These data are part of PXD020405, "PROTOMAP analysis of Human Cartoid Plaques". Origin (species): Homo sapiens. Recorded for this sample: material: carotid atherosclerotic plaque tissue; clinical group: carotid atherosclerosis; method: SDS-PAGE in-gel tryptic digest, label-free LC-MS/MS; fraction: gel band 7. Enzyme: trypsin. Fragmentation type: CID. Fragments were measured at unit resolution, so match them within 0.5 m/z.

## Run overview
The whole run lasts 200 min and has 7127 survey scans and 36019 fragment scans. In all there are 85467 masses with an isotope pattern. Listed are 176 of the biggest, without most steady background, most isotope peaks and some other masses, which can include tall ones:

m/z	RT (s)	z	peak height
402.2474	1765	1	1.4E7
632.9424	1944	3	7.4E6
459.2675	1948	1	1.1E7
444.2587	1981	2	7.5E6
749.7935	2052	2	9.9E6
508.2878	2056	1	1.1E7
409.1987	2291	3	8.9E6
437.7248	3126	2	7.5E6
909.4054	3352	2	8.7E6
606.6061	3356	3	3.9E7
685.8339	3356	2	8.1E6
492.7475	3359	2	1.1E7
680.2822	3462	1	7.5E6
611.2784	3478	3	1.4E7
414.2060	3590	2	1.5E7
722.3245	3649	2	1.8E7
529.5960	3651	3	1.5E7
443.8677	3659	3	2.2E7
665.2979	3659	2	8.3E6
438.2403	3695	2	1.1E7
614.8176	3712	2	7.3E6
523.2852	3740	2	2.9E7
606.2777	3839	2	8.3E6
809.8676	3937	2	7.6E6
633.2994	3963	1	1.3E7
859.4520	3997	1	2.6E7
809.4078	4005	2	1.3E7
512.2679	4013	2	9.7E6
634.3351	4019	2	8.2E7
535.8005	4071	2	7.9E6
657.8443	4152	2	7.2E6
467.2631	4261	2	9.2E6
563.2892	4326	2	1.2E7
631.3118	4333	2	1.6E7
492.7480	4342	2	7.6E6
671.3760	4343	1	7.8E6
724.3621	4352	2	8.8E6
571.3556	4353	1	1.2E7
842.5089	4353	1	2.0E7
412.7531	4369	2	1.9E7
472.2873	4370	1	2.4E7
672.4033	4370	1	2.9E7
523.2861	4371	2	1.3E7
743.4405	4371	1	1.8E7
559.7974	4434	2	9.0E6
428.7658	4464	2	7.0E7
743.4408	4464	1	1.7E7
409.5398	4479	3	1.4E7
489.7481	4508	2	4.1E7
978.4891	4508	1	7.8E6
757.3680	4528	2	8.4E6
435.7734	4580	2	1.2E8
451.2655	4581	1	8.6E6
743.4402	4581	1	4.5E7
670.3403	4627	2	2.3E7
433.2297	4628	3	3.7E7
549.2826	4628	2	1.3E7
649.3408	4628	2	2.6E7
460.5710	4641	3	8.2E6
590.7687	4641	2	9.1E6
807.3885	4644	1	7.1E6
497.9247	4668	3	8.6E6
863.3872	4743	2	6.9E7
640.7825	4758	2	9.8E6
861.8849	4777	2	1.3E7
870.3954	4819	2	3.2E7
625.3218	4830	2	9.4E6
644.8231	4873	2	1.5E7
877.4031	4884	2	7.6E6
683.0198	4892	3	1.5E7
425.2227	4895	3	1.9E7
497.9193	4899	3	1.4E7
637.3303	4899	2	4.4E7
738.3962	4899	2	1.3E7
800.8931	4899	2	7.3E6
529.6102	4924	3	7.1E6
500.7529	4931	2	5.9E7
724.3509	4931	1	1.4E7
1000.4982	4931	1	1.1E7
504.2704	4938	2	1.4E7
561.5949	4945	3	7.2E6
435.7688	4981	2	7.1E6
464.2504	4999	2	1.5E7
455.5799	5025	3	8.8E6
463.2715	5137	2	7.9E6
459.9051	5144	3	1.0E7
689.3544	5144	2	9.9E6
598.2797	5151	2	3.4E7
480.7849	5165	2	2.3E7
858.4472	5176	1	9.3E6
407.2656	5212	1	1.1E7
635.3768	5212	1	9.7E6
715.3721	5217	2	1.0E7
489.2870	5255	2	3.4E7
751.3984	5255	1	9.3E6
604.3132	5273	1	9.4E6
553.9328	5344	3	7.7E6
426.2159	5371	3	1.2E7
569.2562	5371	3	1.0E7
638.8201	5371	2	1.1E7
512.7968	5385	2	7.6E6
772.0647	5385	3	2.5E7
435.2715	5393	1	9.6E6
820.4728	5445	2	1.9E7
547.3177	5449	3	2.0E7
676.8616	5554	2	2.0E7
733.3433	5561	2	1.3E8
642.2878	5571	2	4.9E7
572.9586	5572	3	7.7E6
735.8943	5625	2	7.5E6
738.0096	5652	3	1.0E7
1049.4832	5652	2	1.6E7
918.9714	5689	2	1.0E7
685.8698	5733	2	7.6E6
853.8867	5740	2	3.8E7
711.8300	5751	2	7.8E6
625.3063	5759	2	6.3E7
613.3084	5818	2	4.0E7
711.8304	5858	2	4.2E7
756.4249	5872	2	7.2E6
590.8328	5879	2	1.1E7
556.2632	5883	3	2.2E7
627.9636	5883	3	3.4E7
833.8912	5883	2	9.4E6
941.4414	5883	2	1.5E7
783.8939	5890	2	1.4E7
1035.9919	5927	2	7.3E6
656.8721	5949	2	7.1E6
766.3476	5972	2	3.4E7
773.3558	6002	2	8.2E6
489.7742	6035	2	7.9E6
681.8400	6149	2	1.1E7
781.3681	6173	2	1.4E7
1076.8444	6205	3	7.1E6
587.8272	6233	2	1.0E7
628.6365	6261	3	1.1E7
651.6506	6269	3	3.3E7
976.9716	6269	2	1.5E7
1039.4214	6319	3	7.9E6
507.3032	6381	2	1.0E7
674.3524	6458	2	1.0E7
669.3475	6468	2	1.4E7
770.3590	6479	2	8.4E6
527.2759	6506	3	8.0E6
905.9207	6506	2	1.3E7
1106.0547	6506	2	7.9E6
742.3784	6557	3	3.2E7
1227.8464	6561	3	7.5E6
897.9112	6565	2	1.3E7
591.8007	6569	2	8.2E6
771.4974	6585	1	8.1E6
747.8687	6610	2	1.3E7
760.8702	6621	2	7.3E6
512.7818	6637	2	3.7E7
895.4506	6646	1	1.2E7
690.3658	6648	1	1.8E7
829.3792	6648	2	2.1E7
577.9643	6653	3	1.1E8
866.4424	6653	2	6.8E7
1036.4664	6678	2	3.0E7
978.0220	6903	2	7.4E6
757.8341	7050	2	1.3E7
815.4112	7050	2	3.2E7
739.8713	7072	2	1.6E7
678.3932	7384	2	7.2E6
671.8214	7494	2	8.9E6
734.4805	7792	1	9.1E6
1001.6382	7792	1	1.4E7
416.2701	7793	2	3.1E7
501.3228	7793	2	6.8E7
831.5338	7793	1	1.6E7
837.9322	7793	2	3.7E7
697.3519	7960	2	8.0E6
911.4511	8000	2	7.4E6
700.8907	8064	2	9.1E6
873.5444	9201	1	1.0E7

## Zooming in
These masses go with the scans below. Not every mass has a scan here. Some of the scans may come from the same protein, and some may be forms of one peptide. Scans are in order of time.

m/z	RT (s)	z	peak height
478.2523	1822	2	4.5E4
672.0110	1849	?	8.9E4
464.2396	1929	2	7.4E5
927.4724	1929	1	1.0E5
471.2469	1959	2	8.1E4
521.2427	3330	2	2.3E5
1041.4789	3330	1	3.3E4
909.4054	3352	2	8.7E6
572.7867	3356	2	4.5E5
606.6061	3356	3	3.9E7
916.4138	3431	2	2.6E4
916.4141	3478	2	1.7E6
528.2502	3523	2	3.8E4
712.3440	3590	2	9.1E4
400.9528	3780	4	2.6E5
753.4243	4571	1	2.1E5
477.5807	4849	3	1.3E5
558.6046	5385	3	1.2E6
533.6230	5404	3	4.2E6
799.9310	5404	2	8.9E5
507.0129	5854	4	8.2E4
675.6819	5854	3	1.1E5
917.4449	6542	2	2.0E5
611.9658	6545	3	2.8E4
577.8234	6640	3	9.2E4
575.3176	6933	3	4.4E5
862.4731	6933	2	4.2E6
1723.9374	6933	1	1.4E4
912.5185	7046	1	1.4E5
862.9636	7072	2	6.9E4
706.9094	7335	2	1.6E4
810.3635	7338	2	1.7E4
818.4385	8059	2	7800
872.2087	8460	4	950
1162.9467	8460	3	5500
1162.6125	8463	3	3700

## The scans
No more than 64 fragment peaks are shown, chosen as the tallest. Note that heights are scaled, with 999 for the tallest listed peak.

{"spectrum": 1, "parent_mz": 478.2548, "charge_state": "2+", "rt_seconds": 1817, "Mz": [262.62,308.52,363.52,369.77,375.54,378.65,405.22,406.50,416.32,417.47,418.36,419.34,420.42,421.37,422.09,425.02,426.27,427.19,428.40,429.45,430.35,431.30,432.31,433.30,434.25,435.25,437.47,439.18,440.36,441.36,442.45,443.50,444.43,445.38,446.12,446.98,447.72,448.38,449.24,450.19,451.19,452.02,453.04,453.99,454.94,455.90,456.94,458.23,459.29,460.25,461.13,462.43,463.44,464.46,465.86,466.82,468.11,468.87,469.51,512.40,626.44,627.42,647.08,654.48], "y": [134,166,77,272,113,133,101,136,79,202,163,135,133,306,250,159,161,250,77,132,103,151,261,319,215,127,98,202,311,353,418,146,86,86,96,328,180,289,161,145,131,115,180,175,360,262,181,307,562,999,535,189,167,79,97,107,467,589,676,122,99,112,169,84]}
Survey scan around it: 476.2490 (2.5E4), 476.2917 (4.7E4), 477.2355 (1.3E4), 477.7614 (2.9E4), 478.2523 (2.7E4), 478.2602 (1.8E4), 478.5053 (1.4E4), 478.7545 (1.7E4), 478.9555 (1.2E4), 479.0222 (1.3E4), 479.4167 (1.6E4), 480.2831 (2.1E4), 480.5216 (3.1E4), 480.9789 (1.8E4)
Fragment matches:
416.32	a4
427.19	b4-NH3
469.51	precursor-H2O^2+
512.40	y4
627.42	y5
Peptide: LSQN(deam)HISR - very low

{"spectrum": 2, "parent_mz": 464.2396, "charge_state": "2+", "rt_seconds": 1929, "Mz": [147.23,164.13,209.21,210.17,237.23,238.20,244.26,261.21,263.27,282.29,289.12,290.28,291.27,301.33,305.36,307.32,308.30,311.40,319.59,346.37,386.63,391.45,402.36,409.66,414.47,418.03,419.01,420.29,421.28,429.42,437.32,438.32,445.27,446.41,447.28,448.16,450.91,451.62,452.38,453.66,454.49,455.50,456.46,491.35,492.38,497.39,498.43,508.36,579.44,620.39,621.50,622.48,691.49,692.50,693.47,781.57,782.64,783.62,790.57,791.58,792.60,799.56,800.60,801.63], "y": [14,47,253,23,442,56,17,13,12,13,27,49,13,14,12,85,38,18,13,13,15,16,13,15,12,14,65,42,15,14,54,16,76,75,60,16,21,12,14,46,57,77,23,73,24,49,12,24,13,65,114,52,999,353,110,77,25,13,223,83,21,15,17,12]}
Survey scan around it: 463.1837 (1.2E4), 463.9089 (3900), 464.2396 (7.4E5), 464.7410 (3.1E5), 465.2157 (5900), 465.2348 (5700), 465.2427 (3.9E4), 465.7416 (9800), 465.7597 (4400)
Fragment matches:
209.21	a2
237.23	b2
307.32	y2
308.30	b3
437.32	b4
438.32	b4 isotope
455.50	precursor-H2O^2+
491.35	y4
492.38	y4 isotope
508.36	b5
620.39	y5
621.50	b6
622.48	b6 isotope
691.49	y6
692.50	y6 isotope
781.57	b7
782.64	b7 isotope
790.57	y7
791.58	y7 isotope
Peptide: HVAEAIC(cam)K - high

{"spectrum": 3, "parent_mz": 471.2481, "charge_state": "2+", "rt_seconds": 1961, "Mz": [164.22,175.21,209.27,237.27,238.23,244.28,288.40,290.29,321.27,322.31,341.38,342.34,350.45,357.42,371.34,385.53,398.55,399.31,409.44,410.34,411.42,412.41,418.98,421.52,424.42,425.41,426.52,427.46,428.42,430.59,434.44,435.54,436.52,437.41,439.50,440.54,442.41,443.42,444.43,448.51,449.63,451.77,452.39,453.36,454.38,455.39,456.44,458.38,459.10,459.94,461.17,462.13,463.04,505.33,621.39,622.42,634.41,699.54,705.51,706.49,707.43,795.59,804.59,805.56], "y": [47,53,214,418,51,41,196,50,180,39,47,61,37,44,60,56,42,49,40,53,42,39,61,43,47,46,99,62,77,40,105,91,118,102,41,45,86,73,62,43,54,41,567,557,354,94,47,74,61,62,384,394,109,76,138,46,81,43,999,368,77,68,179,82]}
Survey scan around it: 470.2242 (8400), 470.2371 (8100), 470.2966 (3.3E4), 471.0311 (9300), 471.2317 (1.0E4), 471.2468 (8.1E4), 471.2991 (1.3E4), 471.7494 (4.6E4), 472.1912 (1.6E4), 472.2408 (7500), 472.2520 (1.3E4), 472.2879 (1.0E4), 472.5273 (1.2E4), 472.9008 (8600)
Against scan 2, the neutral mass is about 14.02 Da heavier. Shared peaks include that scan's b2 and b6. Moved by the same mass: that scan's b7 to 795.59, y2 to 321.27, y4 to 505.33, y5 to 634.41, y6 to 705.51.
Fragment matches:
209.27	a2
237.27	b2
290.29	b3-H2O
321.27	y2
434.44	y3
462.13	precursor-H2O^2+
505.33	y4
621.39	b6
622.42	b6 isotope
634.41	y5
705.51	y6
706.49	y6 isotope
795.59	b7
804.59	y7
805.56	y7 isotope
Peptide: HVAEAIC(pam)K - fairly high

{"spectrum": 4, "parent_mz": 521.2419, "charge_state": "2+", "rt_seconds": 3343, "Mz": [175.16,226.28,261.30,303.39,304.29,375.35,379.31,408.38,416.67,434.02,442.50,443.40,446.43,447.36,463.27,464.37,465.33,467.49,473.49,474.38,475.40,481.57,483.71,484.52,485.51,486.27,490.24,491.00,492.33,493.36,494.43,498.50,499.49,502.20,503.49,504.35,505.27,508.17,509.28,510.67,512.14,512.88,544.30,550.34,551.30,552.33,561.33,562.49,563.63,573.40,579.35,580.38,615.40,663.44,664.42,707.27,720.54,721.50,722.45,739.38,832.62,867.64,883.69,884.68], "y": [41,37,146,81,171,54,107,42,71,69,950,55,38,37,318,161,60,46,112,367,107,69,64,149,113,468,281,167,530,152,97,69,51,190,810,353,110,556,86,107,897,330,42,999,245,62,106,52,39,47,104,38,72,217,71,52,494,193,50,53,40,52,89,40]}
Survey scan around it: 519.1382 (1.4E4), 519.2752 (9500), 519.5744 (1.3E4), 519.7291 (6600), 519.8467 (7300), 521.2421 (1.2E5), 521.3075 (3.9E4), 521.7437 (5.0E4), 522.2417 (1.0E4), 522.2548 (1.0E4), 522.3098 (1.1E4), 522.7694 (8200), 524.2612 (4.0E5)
Fragment matches:
175.16	y1
303.39	y2
304.29	b3-H2O
379.31	b4
442.50	y7^2+
463.27	y3
474.38	b5-H2O
475.40	b5-H2O isotope
492.33	b5
493.36	b5 isotope
512.14	precursor-H2O^2+
550.34	y4
551.30	y4 isotope
561.33	b6-H2O
562.49	b6-H2O isotope
579.35	b6
580.38	b6 isotope
663.44	y5
664.42	y5 isotope
720.54	y6
721.50	y6 isotope
739.38	b7
Peptide: GTYGLSC(cam)QR - high

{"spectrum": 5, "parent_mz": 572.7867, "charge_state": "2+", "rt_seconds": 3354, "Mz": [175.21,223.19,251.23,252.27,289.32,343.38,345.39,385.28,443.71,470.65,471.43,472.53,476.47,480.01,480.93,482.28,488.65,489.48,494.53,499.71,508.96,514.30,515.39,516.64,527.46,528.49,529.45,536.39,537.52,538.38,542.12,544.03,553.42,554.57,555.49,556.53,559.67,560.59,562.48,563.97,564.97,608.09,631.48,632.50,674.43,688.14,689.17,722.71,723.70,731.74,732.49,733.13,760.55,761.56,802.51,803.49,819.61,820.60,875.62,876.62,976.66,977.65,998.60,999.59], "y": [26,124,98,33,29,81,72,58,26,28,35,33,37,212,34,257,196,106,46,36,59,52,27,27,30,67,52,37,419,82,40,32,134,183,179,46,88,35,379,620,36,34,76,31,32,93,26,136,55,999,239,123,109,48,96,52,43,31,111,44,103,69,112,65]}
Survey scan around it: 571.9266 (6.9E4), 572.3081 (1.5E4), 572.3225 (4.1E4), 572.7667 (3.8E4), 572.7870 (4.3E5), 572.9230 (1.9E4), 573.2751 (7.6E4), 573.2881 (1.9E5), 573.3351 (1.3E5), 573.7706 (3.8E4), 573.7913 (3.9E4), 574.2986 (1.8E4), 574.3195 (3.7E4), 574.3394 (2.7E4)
Fragment matches:
343.38	y3
385.28	b4
471.43	y4
480.01	y8-H2O^2+
514.30	b5
537.52	y9^2+
563.97	precursor-H2O^2+
631.48	y5
632.50	y5 isotope
674.43	b6
760.55	y6
761.56	y6 isotope
802.51	b7
803.49	b7 isotope
875.62	y7
876.62	y7 isotope
976.66	y8
977.65	y8 isotope
998.60	b9
999.59	b9 isotope
Peptide: APTDEC(cam)KPVK - high

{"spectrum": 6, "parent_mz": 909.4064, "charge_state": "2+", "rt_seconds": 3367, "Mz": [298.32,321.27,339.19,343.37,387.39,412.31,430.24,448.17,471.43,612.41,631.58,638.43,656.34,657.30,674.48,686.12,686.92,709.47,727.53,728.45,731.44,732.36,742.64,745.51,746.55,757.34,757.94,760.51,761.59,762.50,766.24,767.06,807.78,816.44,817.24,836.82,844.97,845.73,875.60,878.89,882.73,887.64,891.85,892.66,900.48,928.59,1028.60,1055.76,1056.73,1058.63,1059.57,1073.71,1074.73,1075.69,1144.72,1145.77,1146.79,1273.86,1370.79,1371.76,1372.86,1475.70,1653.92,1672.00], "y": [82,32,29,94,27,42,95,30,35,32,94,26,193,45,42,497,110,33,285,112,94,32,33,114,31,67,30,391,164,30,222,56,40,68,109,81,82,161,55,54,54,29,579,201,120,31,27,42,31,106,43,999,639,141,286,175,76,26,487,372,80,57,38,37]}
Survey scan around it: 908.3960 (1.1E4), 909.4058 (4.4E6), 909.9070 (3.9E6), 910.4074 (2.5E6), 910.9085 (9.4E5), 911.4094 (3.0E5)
Against scan 5, the neutral mass is about 673.24 Da heavier. The peaks in common include scan 5's y3, y4, y5, y6 and y7. Shifted by that mass: that scan's b4 to 1058.63 (b10 here), b7 to 1475.70 (b13 here).
Fragment matches:
343.37	y3
430.24	b4-H2O
448.17	b4
471.43	y4
631.58	y5
656.34	b6-H2O
657.30	b6-H2O isotope
674.48	b6
686.12	y12^2+
727.53	b7-H2O
728.45	b7-H2O isotope
742.64	y6-H2O
745.51	b7
746.55	b7 isotope
760.51	y6
761.59	y6 isotope
766.24	y13^2+
816.44	y14^2+
844.97	y15^2+
875.60	y7
900.48	precursor-H2O^2+
1055.76	y9-H2O
1058.63	b10
1059.57	b10 isotope
1073.71	y9
1074.73	y9 isotope
1144.72	y10
1145.77	y10 isotope
1273.86	y11
1370.79	y12
1371.76	y12 isotope
1475.70	b13
1653.92	b15-H2O
Peptide: EGTC(cam)PEAPTDEC(cam)KPVK - high

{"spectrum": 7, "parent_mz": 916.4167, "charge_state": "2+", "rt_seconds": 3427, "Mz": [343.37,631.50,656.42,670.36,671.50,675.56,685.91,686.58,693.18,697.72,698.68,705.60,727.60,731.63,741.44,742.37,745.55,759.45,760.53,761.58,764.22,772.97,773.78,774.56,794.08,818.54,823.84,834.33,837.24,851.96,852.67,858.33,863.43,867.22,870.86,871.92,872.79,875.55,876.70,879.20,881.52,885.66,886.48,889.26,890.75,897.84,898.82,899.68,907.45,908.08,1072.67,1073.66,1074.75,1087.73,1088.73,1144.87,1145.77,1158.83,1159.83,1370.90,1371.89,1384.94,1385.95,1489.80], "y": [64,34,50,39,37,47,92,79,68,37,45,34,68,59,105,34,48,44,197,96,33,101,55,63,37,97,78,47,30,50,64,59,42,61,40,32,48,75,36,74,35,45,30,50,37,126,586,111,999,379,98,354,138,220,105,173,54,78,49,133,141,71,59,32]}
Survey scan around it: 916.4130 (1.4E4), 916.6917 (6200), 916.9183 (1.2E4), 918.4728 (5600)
Compared with scan 6, the neutral mass is about 14.02 Da heavier. The peaks in common include that scan's y3, y5, y6, y7, y9 and y10. Shifted by that mass, divided by the ion's charge: that scan's b7 to 759.45, b10 to 1072.67, b13 to 1489.80, y12 to 1384.94, y12^2+ to 693.18.
Fragment matches:
343.37	y3
631.50	y5
670.36	b6-H2O
693.18	y12^2+
741.44	b7-H2O
742.37	b7-H2O isotope
759.45	b7
760.53	y6
761.58	y6 isotope
772.97	y13^2+
875.55	y7
876.70	y7 isotope
907.45	precursor-H2O^2+
1072.67	b10
1073.66	y9
1074.75	y9 isotope
1144.87	y10
1145.77	y10 isotope
1384.94	y12
1385.95	y12 isotope
1489.80	b13
Peptide: EGTC(cam)PE(me)APTDEC(cam)KPVK - medium

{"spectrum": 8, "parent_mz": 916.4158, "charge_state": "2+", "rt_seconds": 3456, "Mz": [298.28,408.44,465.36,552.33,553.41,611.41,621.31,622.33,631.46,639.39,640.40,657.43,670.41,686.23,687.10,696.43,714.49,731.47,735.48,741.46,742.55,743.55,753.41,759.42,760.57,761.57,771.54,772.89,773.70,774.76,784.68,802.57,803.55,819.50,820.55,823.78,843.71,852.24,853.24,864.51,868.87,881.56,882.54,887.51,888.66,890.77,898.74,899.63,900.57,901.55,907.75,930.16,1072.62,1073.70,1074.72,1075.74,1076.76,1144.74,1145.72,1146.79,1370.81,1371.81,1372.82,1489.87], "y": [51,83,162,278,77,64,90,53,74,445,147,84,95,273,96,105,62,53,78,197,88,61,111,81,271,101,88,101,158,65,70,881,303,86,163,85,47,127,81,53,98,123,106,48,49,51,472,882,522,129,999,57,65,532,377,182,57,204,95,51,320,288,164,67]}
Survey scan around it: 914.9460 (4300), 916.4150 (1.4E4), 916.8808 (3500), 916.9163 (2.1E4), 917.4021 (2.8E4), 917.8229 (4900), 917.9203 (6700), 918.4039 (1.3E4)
Fragment matches: none
Peptide: none found

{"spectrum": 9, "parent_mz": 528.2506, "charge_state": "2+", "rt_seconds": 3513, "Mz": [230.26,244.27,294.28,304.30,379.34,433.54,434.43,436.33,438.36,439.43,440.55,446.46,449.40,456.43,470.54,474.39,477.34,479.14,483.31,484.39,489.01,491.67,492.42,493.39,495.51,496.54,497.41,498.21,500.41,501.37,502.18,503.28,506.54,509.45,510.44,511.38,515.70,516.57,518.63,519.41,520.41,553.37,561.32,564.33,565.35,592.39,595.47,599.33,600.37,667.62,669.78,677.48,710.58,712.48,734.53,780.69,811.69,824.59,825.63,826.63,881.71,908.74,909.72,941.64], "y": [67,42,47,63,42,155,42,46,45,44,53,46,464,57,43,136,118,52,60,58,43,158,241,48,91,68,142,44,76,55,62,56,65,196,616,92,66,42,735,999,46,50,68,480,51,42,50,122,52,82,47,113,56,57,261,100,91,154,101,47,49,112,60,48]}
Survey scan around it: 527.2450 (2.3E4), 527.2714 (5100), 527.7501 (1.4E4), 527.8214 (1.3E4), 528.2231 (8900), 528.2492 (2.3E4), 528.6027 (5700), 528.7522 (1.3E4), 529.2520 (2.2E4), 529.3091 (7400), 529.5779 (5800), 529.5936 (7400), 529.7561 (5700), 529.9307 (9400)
Against scan 4, this peptide measures about 14.02 Da heavier. The peaks in common include scan 4's b4 and b5. Moved by the same mass, divided by the ion's charge: scan 4's y3 to 477.34, y4 to 564.33, y5 to 677.48, y6 to 734.53, y7^2+ to 449.40.
Fragment matches:
294.28	a3
304.30	b3-H2O
379.34	b4
449.40	y7^2+
474.39	b5-H2O
477.34	y3
492.42	b5
493.39	b5 isotope
519.41	precursor-H2O^2+
561.32	b6-H2O
564.33	y4
565.35	y4 isotope
677.48	y5
734.53	y6
Peptide: GTYGLSC(pam)QR - medium

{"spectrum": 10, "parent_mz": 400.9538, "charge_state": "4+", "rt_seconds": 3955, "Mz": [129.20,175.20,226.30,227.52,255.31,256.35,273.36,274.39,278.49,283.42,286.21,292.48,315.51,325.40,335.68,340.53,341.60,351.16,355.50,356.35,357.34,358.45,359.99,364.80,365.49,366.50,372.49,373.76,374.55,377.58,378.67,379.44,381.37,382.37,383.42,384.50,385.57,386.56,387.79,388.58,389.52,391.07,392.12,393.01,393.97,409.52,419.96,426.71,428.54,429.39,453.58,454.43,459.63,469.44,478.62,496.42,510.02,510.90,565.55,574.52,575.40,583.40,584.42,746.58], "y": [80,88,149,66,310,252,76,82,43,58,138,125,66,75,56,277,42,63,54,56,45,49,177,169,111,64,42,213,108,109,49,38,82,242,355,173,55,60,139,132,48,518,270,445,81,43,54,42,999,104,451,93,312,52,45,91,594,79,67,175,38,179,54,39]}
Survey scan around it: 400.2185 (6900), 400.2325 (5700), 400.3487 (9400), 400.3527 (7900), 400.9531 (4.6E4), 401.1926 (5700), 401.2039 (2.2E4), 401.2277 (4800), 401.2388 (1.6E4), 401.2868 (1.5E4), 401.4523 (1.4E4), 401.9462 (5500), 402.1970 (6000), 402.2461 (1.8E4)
Fragment matches:
226.30	b2
286.21	y7^3+
292.48	b5^2+
325.40	b3
340.53	y8^3+
373.76	b6^2+
383.42	y9^3+
393.01	y6^2+
409.52	b7^2+
428.54	y7^2+
459.63	y11^3+
510.02	y8^2+
574.52	y9^2+
583.40	b5
584.42	b5 isotope
746.58	b6
Peptide: KPVEEYANC(cam)HLAR(me) - medium

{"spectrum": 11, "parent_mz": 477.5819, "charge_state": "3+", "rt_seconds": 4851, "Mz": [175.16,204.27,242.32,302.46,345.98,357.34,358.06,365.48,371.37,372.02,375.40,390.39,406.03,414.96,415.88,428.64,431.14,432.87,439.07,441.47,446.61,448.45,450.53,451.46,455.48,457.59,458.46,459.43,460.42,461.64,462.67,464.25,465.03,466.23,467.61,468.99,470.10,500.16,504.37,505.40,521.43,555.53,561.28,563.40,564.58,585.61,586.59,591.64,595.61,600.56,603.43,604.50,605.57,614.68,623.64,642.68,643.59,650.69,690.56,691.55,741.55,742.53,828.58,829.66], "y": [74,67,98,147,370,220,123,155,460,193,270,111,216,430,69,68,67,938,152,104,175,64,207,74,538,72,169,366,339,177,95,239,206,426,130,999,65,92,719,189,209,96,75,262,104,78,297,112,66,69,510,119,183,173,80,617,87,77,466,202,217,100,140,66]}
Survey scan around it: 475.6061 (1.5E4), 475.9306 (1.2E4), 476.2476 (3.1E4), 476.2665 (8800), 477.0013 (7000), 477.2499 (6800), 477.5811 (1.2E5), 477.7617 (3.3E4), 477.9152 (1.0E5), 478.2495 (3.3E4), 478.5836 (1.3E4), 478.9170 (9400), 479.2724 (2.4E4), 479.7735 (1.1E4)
Fragment matches:
242.32	y2-H2O
302.46	y5^2+
345.98	y6^2+
371.37	b6^2+
406.03	b7-H2O^2+
414.96	b7^2+
464.25	b4
561.28	b5-NH3
586.59	b10^2+
603.43	y5
604.50	y5 isotope
690.56	y6
691.55	y6 isotope
741.55	b6
742.53	b6 isotope
828.58	b7
829.66	b7 isotope
Peptide: NIVHNYSE(me)AEIK - fairly high

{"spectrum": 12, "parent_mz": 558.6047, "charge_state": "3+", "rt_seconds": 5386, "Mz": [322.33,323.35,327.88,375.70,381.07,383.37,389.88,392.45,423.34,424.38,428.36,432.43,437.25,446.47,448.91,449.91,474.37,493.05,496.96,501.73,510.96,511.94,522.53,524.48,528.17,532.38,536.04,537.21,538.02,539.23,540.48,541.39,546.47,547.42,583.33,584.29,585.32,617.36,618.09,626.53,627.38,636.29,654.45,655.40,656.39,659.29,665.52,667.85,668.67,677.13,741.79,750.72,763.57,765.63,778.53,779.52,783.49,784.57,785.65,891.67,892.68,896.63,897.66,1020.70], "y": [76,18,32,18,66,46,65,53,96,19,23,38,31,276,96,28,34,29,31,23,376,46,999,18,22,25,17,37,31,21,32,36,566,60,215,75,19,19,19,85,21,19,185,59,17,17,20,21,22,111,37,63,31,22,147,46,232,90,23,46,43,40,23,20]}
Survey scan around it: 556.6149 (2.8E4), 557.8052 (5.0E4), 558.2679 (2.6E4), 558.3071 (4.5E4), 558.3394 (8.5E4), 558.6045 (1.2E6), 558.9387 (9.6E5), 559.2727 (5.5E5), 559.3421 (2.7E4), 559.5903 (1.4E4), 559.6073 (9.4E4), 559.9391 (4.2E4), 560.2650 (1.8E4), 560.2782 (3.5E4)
Fragment matches:
322.33	y2
389.88	b7^2+
423.34	y3
424.38	y3 isotope
446.47	b8^2+
448.91	y7^2+
474.37	b4-NH3
510.96	b9^2+
546.47	b10^2+
583.33	y4
584.29	y4 isotope
626.53	b11^2+
654.45	y5
655.40	y5 isotope
677.13	b12^2+
778.53	b7
779.52	b7 isotope
783.49	y6
784.57	y6 isotope
891.67	b8
896.63	y7
897.66	y7 isotope
1020.70	b9
Peptide: K(me)C(cam)STSSLLEAC(cam)TFR - medium

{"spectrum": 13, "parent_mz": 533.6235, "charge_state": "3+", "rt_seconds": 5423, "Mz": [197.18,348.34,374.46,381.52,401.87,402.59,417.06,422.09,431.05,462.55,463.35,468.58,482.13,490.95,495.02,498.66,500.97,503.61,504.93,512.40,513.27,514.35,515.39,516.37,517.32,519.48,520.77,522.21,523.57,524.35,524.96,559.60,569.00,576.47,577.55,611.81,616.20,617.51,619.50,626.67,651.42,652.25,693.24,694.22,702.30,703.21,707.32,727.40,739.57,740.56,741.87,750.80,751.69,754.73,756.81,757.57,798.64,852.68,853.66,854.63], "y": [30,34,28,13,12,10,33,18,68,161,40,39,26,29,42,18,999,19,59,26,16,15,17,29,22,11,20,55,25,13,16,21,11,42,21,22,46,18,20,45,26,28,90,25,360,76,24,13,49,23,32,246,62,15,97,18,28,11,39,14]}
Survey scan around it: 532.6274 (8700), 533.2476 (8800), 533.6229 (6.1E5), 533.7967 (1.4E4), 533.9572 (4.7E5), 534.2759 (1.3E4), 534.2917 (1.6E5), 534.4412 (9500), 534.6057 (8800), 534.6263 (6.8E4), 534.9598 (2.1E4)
Fragment matches:
197.18	b2
348.34	y3
374.46	b7^2+
431.05	b8^2+
462.55	y12-H2O^3+
490.95	y8^2+
500.97	y13^3+
512.40	b9^2+
559.60	y9^2+
576.47	y5
577.55	y5 isotope
616.20	y10^2+
619.50	b6
651.42	y11^2+
693.24	y12-H2O^2+
702.30	y12^2+
739.57	y6
740.56	y6 isotope
750.80	y13^2+
Peptide: VPTAIHQLYLDSNK - high

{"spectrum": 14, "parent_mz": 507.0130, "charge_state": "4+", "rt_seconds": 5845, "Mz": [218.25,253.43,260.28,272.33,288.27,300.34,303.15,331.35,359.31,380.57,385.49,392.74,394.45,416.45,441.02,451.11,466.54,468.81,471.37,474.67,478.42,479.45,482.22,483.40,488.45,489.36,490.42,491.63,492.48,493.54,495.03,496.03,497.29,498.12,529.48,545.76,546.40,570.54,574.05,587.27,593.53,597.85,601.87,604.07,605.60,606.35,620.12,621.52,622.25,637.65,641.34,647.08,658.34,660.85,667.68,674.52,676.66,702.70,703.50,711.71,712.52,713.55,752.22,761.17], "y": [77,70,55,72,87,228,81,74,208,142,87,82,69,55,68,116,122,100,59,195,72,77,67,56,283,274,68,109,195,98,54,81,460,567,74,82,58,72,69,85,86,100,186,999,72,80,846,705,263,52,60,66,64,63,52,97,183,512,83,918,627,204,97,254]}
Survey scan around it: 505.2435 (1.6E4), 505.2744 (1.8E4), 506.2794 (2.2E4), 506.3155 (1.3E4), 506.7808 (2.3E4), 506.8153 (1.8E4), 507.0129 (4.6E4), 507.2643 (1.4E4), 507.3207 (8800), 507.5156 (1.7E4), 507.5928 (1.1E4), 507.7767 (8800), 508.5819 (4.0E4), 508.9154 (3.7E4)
Fragment matches:
218.25	y2
331.35	y3
545.76	b9^2+
587.27	y5-NH3
620.12	y10^2+
660.85	b11^2+
674.52	b6
676.66	y11^2+
711.71	b12^2+
761.17	b13^2+
Peptide: SETKDLLFRDDTVC(pam)LAK - fairly high

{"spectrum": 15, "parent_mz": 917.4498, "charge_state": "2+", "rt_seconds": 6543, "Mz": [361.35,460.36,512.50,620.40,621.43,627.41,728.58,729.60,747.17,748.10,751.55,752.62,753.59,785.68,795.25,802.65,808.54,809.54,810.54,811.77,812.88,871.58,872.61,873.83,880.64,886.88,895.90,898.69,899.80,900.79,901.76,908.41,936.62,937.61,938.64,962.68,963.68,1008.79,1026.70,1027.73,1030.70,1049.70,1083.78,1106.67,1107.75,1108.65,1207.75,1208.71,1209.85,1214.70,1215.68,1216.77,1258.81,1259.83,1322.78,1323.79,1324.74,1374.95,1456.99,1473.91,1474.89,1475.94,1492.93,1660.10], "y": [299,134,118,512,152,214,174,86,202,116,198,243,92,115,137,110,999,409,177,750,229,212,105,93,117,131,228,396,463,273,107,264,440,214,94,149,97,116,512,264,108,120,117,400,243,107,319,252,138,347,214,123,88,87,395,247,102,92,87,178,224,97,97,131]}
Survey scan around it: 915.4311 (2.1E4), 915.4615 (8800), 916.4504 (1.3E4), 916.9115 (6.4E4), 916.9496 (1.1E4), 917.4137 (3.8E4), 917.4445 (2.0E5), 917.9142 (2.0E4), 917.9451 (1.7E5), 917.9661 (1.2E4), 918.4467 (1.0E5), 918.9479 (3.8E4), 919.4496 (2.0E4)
Fragment matches:
361.35	y3
460.36	y4
512.50	b5
620.40	y5
621.43	y5 isotope
627.41	b6
728.58	b7
729.60	b7 isotope
747.17	y14^2+
751.55	y6
785.68	b8
808.54	y7
809.54	y7 isotope
811.77	y15^2+
880.64	b9-H2O
898.69	b9
936.62	y8
937.61	y8 isotope
1008.79	b10-H2O
1026.70	b10
1027.73	b10 isotope
1049.70	y9
1083.78	b11
1106.67	y10
1107.75	y10 isotope
1207.75	y11
1208.71	y11 isotope
1214.70	b12
1215.68	b12 isotope
1322.78	y12
1323.79	y12 isotope
1473.91	b14
1492.93	y14
Peptide: VIEGLDTGLQGMC(cam)VGER - high

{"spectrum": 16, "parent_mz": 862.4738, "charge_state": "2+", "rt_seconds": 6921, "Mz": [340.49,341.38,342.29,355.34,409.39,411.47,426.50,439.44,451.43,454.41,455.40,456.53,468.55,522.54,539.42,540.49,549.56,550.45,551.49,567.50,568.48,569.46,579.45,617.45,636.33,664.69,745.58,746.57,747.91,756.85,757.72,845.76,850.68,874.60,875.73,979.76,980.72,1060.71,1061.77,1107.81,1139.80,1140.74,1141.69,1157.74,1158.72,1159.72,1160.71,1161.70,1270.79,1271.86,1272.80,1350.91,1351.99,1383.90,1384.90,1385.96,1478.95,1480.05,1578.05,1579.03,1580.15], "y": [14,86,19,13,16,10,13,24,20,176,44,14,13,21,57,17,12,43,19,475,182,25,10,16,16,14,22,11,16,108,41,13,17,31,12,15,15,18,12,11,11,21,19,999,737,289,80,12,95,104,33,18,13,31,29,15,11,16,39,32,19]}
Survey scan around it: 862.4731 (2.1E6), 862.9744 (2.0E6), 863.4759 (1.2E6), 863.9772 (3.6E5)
Fragment matches:
341.38	b3
454.41	b4
455.40	b4 isotope
539.42	a5
550.45	b5-NH3
551.49	b5-NH3 isotope
567.50	b5
568.48	b5 isotope
617.45	y5
745.58	y6
746.57	y6 isotope
756.85	y12^2+
850.68	b7
874.60	y7
875.73	y7 isotope
979.76	b8
1107.81	b9
1140.74	y9-NH3
1141.69	y9-NH3 isotope
1157.74	y9
1158.72	y9 isotope
1270.79	y10
1350.91	b11
1351.99	b11 isotope
1383.90	y11
1384.90	y11 isotope
1478.95	b12
1578.05	b13
1579.03	b13 isotope
Peptide: IVQILPWEQNEQVK - high

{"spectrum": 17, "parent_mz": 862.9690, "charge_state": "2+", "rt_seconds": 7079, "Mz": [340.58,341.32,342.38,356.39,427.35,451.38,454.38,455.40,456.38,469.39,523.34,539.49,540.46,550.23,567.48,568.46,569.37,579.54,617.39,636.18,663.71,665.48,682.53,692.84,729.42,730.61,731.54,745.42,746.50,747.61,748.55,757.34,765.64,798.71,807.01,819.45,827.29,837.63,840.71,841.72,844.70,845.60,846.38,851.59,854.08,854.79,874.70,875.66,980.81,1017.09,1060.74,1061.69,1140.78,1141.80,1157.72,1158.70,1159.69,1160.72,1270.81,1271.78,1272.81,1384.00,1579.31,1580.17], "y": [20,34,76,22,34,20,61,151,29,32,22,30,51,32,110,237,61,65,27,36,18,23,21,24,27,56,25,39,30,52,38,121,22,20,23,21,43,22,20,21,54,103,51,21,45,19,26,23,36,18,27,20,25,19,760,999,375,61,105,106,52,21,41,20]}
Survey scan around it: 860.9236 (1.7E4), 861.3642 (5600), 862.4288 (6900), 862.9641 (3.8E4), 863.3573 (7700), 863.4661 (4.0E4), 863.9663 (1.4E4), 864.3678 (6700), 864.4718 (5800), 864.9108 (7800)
Against scan 16, this peptide measures about 0.99 Da heavier. Shared peaks include that scan's y5, y6, y7, y9, y10, y11 and y12^2+.
Fragment matches:
342.38	b3
356.39	y3-H2O
427.35	a4
455.40	b4
456.38	b4 isotope
540.46	a5
568.46	b5
569.37	b5 isotope
579.54	y9^2+
617.39	y5
665.48	b6
745.42	y6
757.34	y12^2+
851.59	b7
854.08	precursor-H2O^2+
874.70	y7
980.81	b8
1060.74	y8
1061.69	y8 isotope
1157.72	y9
1270.81	y10
1384.00	y11
Peptide: IVQ(deam)ILPWEQNEQVK - fairly high

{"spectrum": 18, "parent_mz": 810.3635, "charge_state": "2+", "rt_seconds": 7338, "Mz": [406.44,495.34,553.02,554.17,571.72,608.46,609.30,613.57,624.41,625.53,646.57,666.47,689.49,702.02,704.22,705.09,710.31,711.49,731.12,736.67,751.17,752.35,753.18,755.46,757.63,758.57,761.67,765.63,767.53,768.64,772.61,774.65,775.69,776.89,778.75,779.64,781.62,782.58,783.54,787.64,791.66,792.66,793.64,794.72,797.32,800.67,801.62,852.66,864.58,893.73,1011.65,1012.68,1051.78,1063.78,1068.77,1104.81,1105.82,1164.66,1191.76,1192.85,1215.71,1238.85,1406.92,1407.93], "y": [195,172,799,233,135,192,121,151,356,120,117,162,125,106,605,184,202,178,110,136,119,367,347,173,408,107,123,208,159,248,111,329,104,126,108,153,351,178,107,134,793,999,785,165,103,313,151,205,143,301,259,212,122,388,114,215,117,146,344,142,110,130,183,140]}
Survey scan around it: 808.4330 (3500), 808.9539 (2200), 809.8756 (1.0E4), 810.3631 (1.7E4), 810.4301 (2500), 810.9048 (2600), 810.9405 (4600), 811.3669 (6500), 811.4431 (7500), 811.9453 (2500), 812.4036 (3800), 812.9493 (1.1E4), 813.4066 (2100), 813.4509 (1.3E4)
Fragment matches: none
Peptide: no confident match

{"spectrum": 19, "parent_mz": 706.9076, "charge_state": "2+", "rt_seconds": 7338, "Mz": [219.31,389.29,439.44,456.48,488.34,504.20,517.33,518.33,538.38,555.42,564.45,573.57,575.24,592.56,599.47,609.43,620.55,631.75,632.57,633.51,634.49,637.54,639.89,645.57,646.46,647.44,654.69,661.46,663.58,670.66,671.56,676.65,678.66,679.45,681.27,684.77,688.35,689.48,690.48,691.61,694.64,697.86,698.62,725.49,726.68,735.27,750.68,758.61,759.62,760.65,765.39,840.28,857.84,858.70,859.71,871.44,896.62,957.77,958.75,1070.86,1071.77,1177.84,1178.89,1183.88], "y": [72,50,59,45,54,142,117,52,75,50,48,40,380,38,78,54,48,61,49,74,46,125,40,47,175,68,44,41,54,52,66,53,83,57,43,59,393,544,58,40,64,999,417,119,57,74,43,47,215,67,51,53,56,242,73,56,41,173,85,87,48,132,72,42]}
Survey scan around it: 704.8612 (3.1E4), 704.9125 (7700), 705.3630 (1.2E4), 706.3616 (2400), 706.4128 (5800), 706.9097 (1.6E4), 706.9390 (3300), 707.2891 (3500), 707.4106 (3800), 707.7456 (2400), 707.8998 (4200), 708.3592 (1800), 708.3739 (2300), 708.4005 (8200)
Fragment matches:
439.44	b4-NH3
456.48	b4
517.33	y4
518.33	y4 isotope
592.56	y10^2+
637.54	b6-NH3
646.46	y5
647.44	y5 isotope
654.69	b6
697.86	precursor-H2O^2+
750.68	b7-NH3
759.62	y6
760.65	y6 isotope
858.70	y7
859.71	y7 isotope
957.77	y8
958.75	y8 isotope
1070.86	y9
1071.77	y9 isotope
1183.88	y10
Peptide: QTIIVVLEN(deam)VQR - medium; alternatively QTIIVVLENVQ(deam)R - very low
These differ only in where the modification sits.

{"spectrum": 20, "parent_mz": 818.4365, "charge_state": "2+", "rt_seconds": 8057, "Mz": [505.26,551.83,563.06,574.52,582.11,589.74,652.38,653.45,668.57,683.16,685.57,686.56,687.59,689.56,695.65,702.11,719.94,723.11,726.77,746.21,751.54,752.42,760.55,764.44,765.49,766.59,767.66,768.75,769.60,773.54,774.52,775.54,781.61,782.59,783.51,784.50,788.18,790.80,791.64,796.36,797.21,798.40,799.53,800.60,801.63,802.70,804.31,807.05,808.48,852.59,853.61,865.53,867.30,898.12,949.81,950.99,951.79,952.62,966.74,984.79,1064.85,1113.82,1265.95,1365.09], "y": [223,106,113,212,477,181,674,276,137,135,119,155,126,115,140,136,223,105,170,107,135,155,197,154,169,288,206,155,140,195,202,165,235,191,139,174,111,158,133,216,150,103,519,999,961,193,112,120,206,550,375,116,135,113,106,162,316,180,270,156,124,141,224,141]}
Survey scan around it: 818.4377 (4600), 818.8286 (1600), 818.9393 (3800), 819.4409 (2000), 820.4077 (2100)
Fragment matches:
505.26	y4
652.38	y5
653.45	y5 isotope
668.57	b7-NH3
683.16	y12^2+
685.57	b7
726.77	y13^2+
751.54	y6
766.59	b8-H2O
784.50	b8
852.59	y7
853.61	y7 isotope
951.79	y8
952.62	y8 isotope
966.74	b10-H2O
984.79	b10
1064.85	y9
1113.82	b11-H2O
1265.95	y11
Peptide: LASVSNLVTVFENSR - high

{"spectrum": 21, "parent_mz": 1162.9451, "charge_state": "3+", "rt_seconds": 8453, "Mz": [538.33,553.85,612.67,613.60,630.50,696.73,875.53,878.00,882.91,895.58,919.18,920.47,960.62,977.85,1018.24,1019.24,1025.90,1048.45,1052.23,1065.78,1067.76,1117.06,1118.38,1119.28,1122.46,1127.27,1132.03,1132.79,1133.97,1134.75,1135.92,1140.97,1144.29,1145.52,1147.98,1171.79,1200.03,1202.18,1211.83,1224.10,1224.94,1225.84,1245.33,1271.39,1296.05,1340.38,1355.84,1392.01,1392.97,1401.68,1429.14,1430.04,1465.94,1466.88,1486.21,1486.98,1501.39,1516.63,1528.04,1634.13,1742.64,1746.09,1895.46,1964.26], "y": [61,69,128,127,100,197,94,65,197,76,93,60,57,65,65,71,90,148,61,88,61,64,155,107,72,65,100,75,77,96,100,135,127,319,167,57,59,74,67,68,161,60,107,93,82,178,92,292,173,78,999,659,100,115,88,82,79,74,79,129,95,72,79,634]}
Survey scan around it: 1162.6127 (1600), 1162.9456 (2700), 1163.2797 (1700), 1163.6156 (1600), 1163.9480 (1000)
Fragment matches:
630.50	b6
1048.45	b22^2+
1132.03	b24^2+ or y21^2+
1171.79	b25-H2O^2+
1224.94	y11
1225.84	y11 isotope
1296.05	y12
1429.14	y29^2+
1486.21	y30^2+
Peptide: ASNPFLPGGGPATGPSVTNPFQPAPPATLTLN(deam)QLR - very low; alternatively ASNPFLPGGGPATGPSVTNPFQPAPPATLTLNQ(deam)LR - very low; alternatively ASNPFLPGGGPATGPSVTN(deam)PFQPAPPATLTLNQLR - very low
These differ only in where the modification sits.

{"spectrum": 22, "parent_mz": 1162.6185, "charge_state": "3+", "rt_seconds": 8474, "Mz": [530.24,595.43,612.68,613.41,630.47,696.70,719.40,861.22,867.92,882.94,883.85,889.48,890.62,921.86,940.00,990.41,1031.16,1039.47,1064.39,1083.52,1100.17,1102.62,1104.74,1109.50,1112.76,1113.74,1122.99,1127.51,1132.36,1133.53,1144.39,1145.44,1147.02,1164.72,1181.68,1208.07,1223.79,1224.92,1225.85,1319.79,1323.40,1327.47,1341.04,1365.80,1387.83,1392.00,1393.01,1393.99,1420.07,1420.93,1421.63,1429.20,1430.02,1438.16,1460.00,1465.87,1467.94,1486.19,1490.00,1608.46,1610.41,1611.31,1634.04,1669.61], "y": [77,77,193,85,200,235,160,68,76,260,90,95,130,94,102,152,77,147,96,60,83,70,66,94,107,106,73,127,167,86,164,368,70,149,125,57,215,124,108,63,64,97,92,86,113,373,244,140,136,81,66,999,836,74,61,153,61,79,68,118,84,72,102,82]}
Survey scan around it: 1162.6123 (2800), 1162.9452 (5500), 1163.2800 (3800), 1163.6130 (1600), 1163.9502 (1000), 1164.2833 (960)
Fragment matches:
530.24	y4
613.41	b6-NH3
630.47	b6
696.70	y13^2+
940.00	y17^2+
990.41	y18^2+
1083.52	y20^2+
1223.79	y11
1224.92	y11 isotope
1323.40	y26^2+
1392.00	y13
1393.01	y13 isotope
1420.07	y29-H2O^2+
1429.20	y29^2+
1490.00	b17-H2O
Peptide: ASNPFLPGGGPATGPSVTNPFQPAPPATLTLNQLR - fairly high

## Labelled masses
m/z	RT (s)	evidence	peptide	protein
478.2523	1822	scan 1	LSQN(deam)HISR (only a guess)	PRELP, if the peptide is right
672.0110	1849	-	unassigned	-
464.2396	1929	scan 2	HVAEAIC(cam)K	APOB
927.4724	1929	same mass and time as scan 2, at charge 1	HVAEAIC(cam)K	APOB
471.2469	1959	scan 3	HVAEAIC(pam)K	APOB
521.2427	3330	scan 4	GTYGLSC(cam)QR	APOB
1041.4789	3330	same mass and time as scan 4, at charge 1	GTYGLSC(cam)QR	APOB
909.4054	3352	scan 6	EGTC(cam)PEAPTDEC(cam)KPVK	TF
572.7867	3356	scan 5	APTDEC(cam)KPVK	TF
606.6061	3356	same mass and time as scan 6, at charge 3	EGTC(cam)PEAPTDEC(cam)KPVK	TF
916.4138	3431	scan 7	EGTC(cam)PE(me)APTDEC(cam)KPVK (uncertain)	TF, if the peptide is right
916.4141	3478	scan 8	unassigned	-
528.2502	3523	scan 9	GTYGLSC(pam)QR (uncertain)	APOB, if the peptide is right
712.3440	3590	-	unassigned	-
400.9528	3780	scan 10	KPVEEYANC(cam)HLAR(me) (uncertain)	TF, if the peptide is right
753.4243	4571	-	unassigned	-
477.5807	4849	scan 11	NIVHNYSE(me)AEIK	EPN1 (or a close relative)
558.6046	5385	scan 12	K(me)C(cam)STSSLLEAC(cam)TFR (uncertain)	TF, if the peptide is right
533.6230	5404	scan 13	VPTAIHQLYLDSNK	PRELP
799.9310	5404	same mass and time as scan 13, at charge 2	VPTAIHQLYLDSNK	PRELP
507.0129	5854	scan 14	SETKDLLFRDDTVC(pam)LAK	TF
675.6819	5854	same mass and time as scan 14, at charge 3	SETKDLLFRDDTVC(pam)LAK	TF
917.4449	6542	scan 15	VIEGLDTGLQGMC(cam)VGER	FKBP10
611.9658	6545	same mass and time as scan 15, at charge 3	VIEGLDTGLQGMC(cam)VGER	FKBP10
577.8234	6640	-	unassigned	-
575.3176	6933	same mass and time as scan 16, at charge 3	IVQILPWEQNEQVK	APOB
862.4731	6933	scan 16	IVQILPWEQNEQVK	APOB
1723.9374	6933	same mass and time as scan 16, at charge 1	IVQILPWEQNEQVK	APOB
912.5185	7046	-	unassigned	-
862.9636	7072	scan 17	IVQ(deam)ILPWEQNEQVK	APOB
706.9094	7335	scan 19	QTIIVVLEN(deam)VQR (site uncertain)	APOB
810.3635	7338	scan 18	unassigned	-
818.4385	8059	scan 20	LASVSNLVTVFENSR	FGD2
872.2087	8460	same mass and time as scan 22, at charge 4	ASNPFLPGGGPATGPSVTNPFQPAPPATLTLNQLR	EPN1
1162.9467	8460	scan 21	ASNPFLPGGGPATGPSVTNPFQPAPPATLTLN(deam)QLR (only a guess)	EPN1, if the peptide is right
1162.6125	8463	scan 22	ASNPFLPGGGPATGPSVTNPFQPAPPATLTLNQLR	EPN1

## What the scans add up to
- Scans 2, 3, 4, 16, 17 and 19: 4 peptides of Apolipoprotein B-100 (APOB, P04114). These scans cover residues 255-262, 577-590, 1499-1507 and 2086-2097 of its 4563 residues. Scan 9 may belong here too.
- Scans 5, 6 and 14: 3 peptides of Serotransferrin (TF, P02787). These scans cover residues 347-362 and 643-659 of its 698 residues. Scans 7, 10 and 12 may belong here too.
- Scans 11 and 22: 2 peptides of Epsin-1 (EPN1, Q9Y6I3). These scans cover residues 12-23 and 500-534 of its 576 residues. 1 of the peptides could also come from a close relative. Scan 21 may belong here too.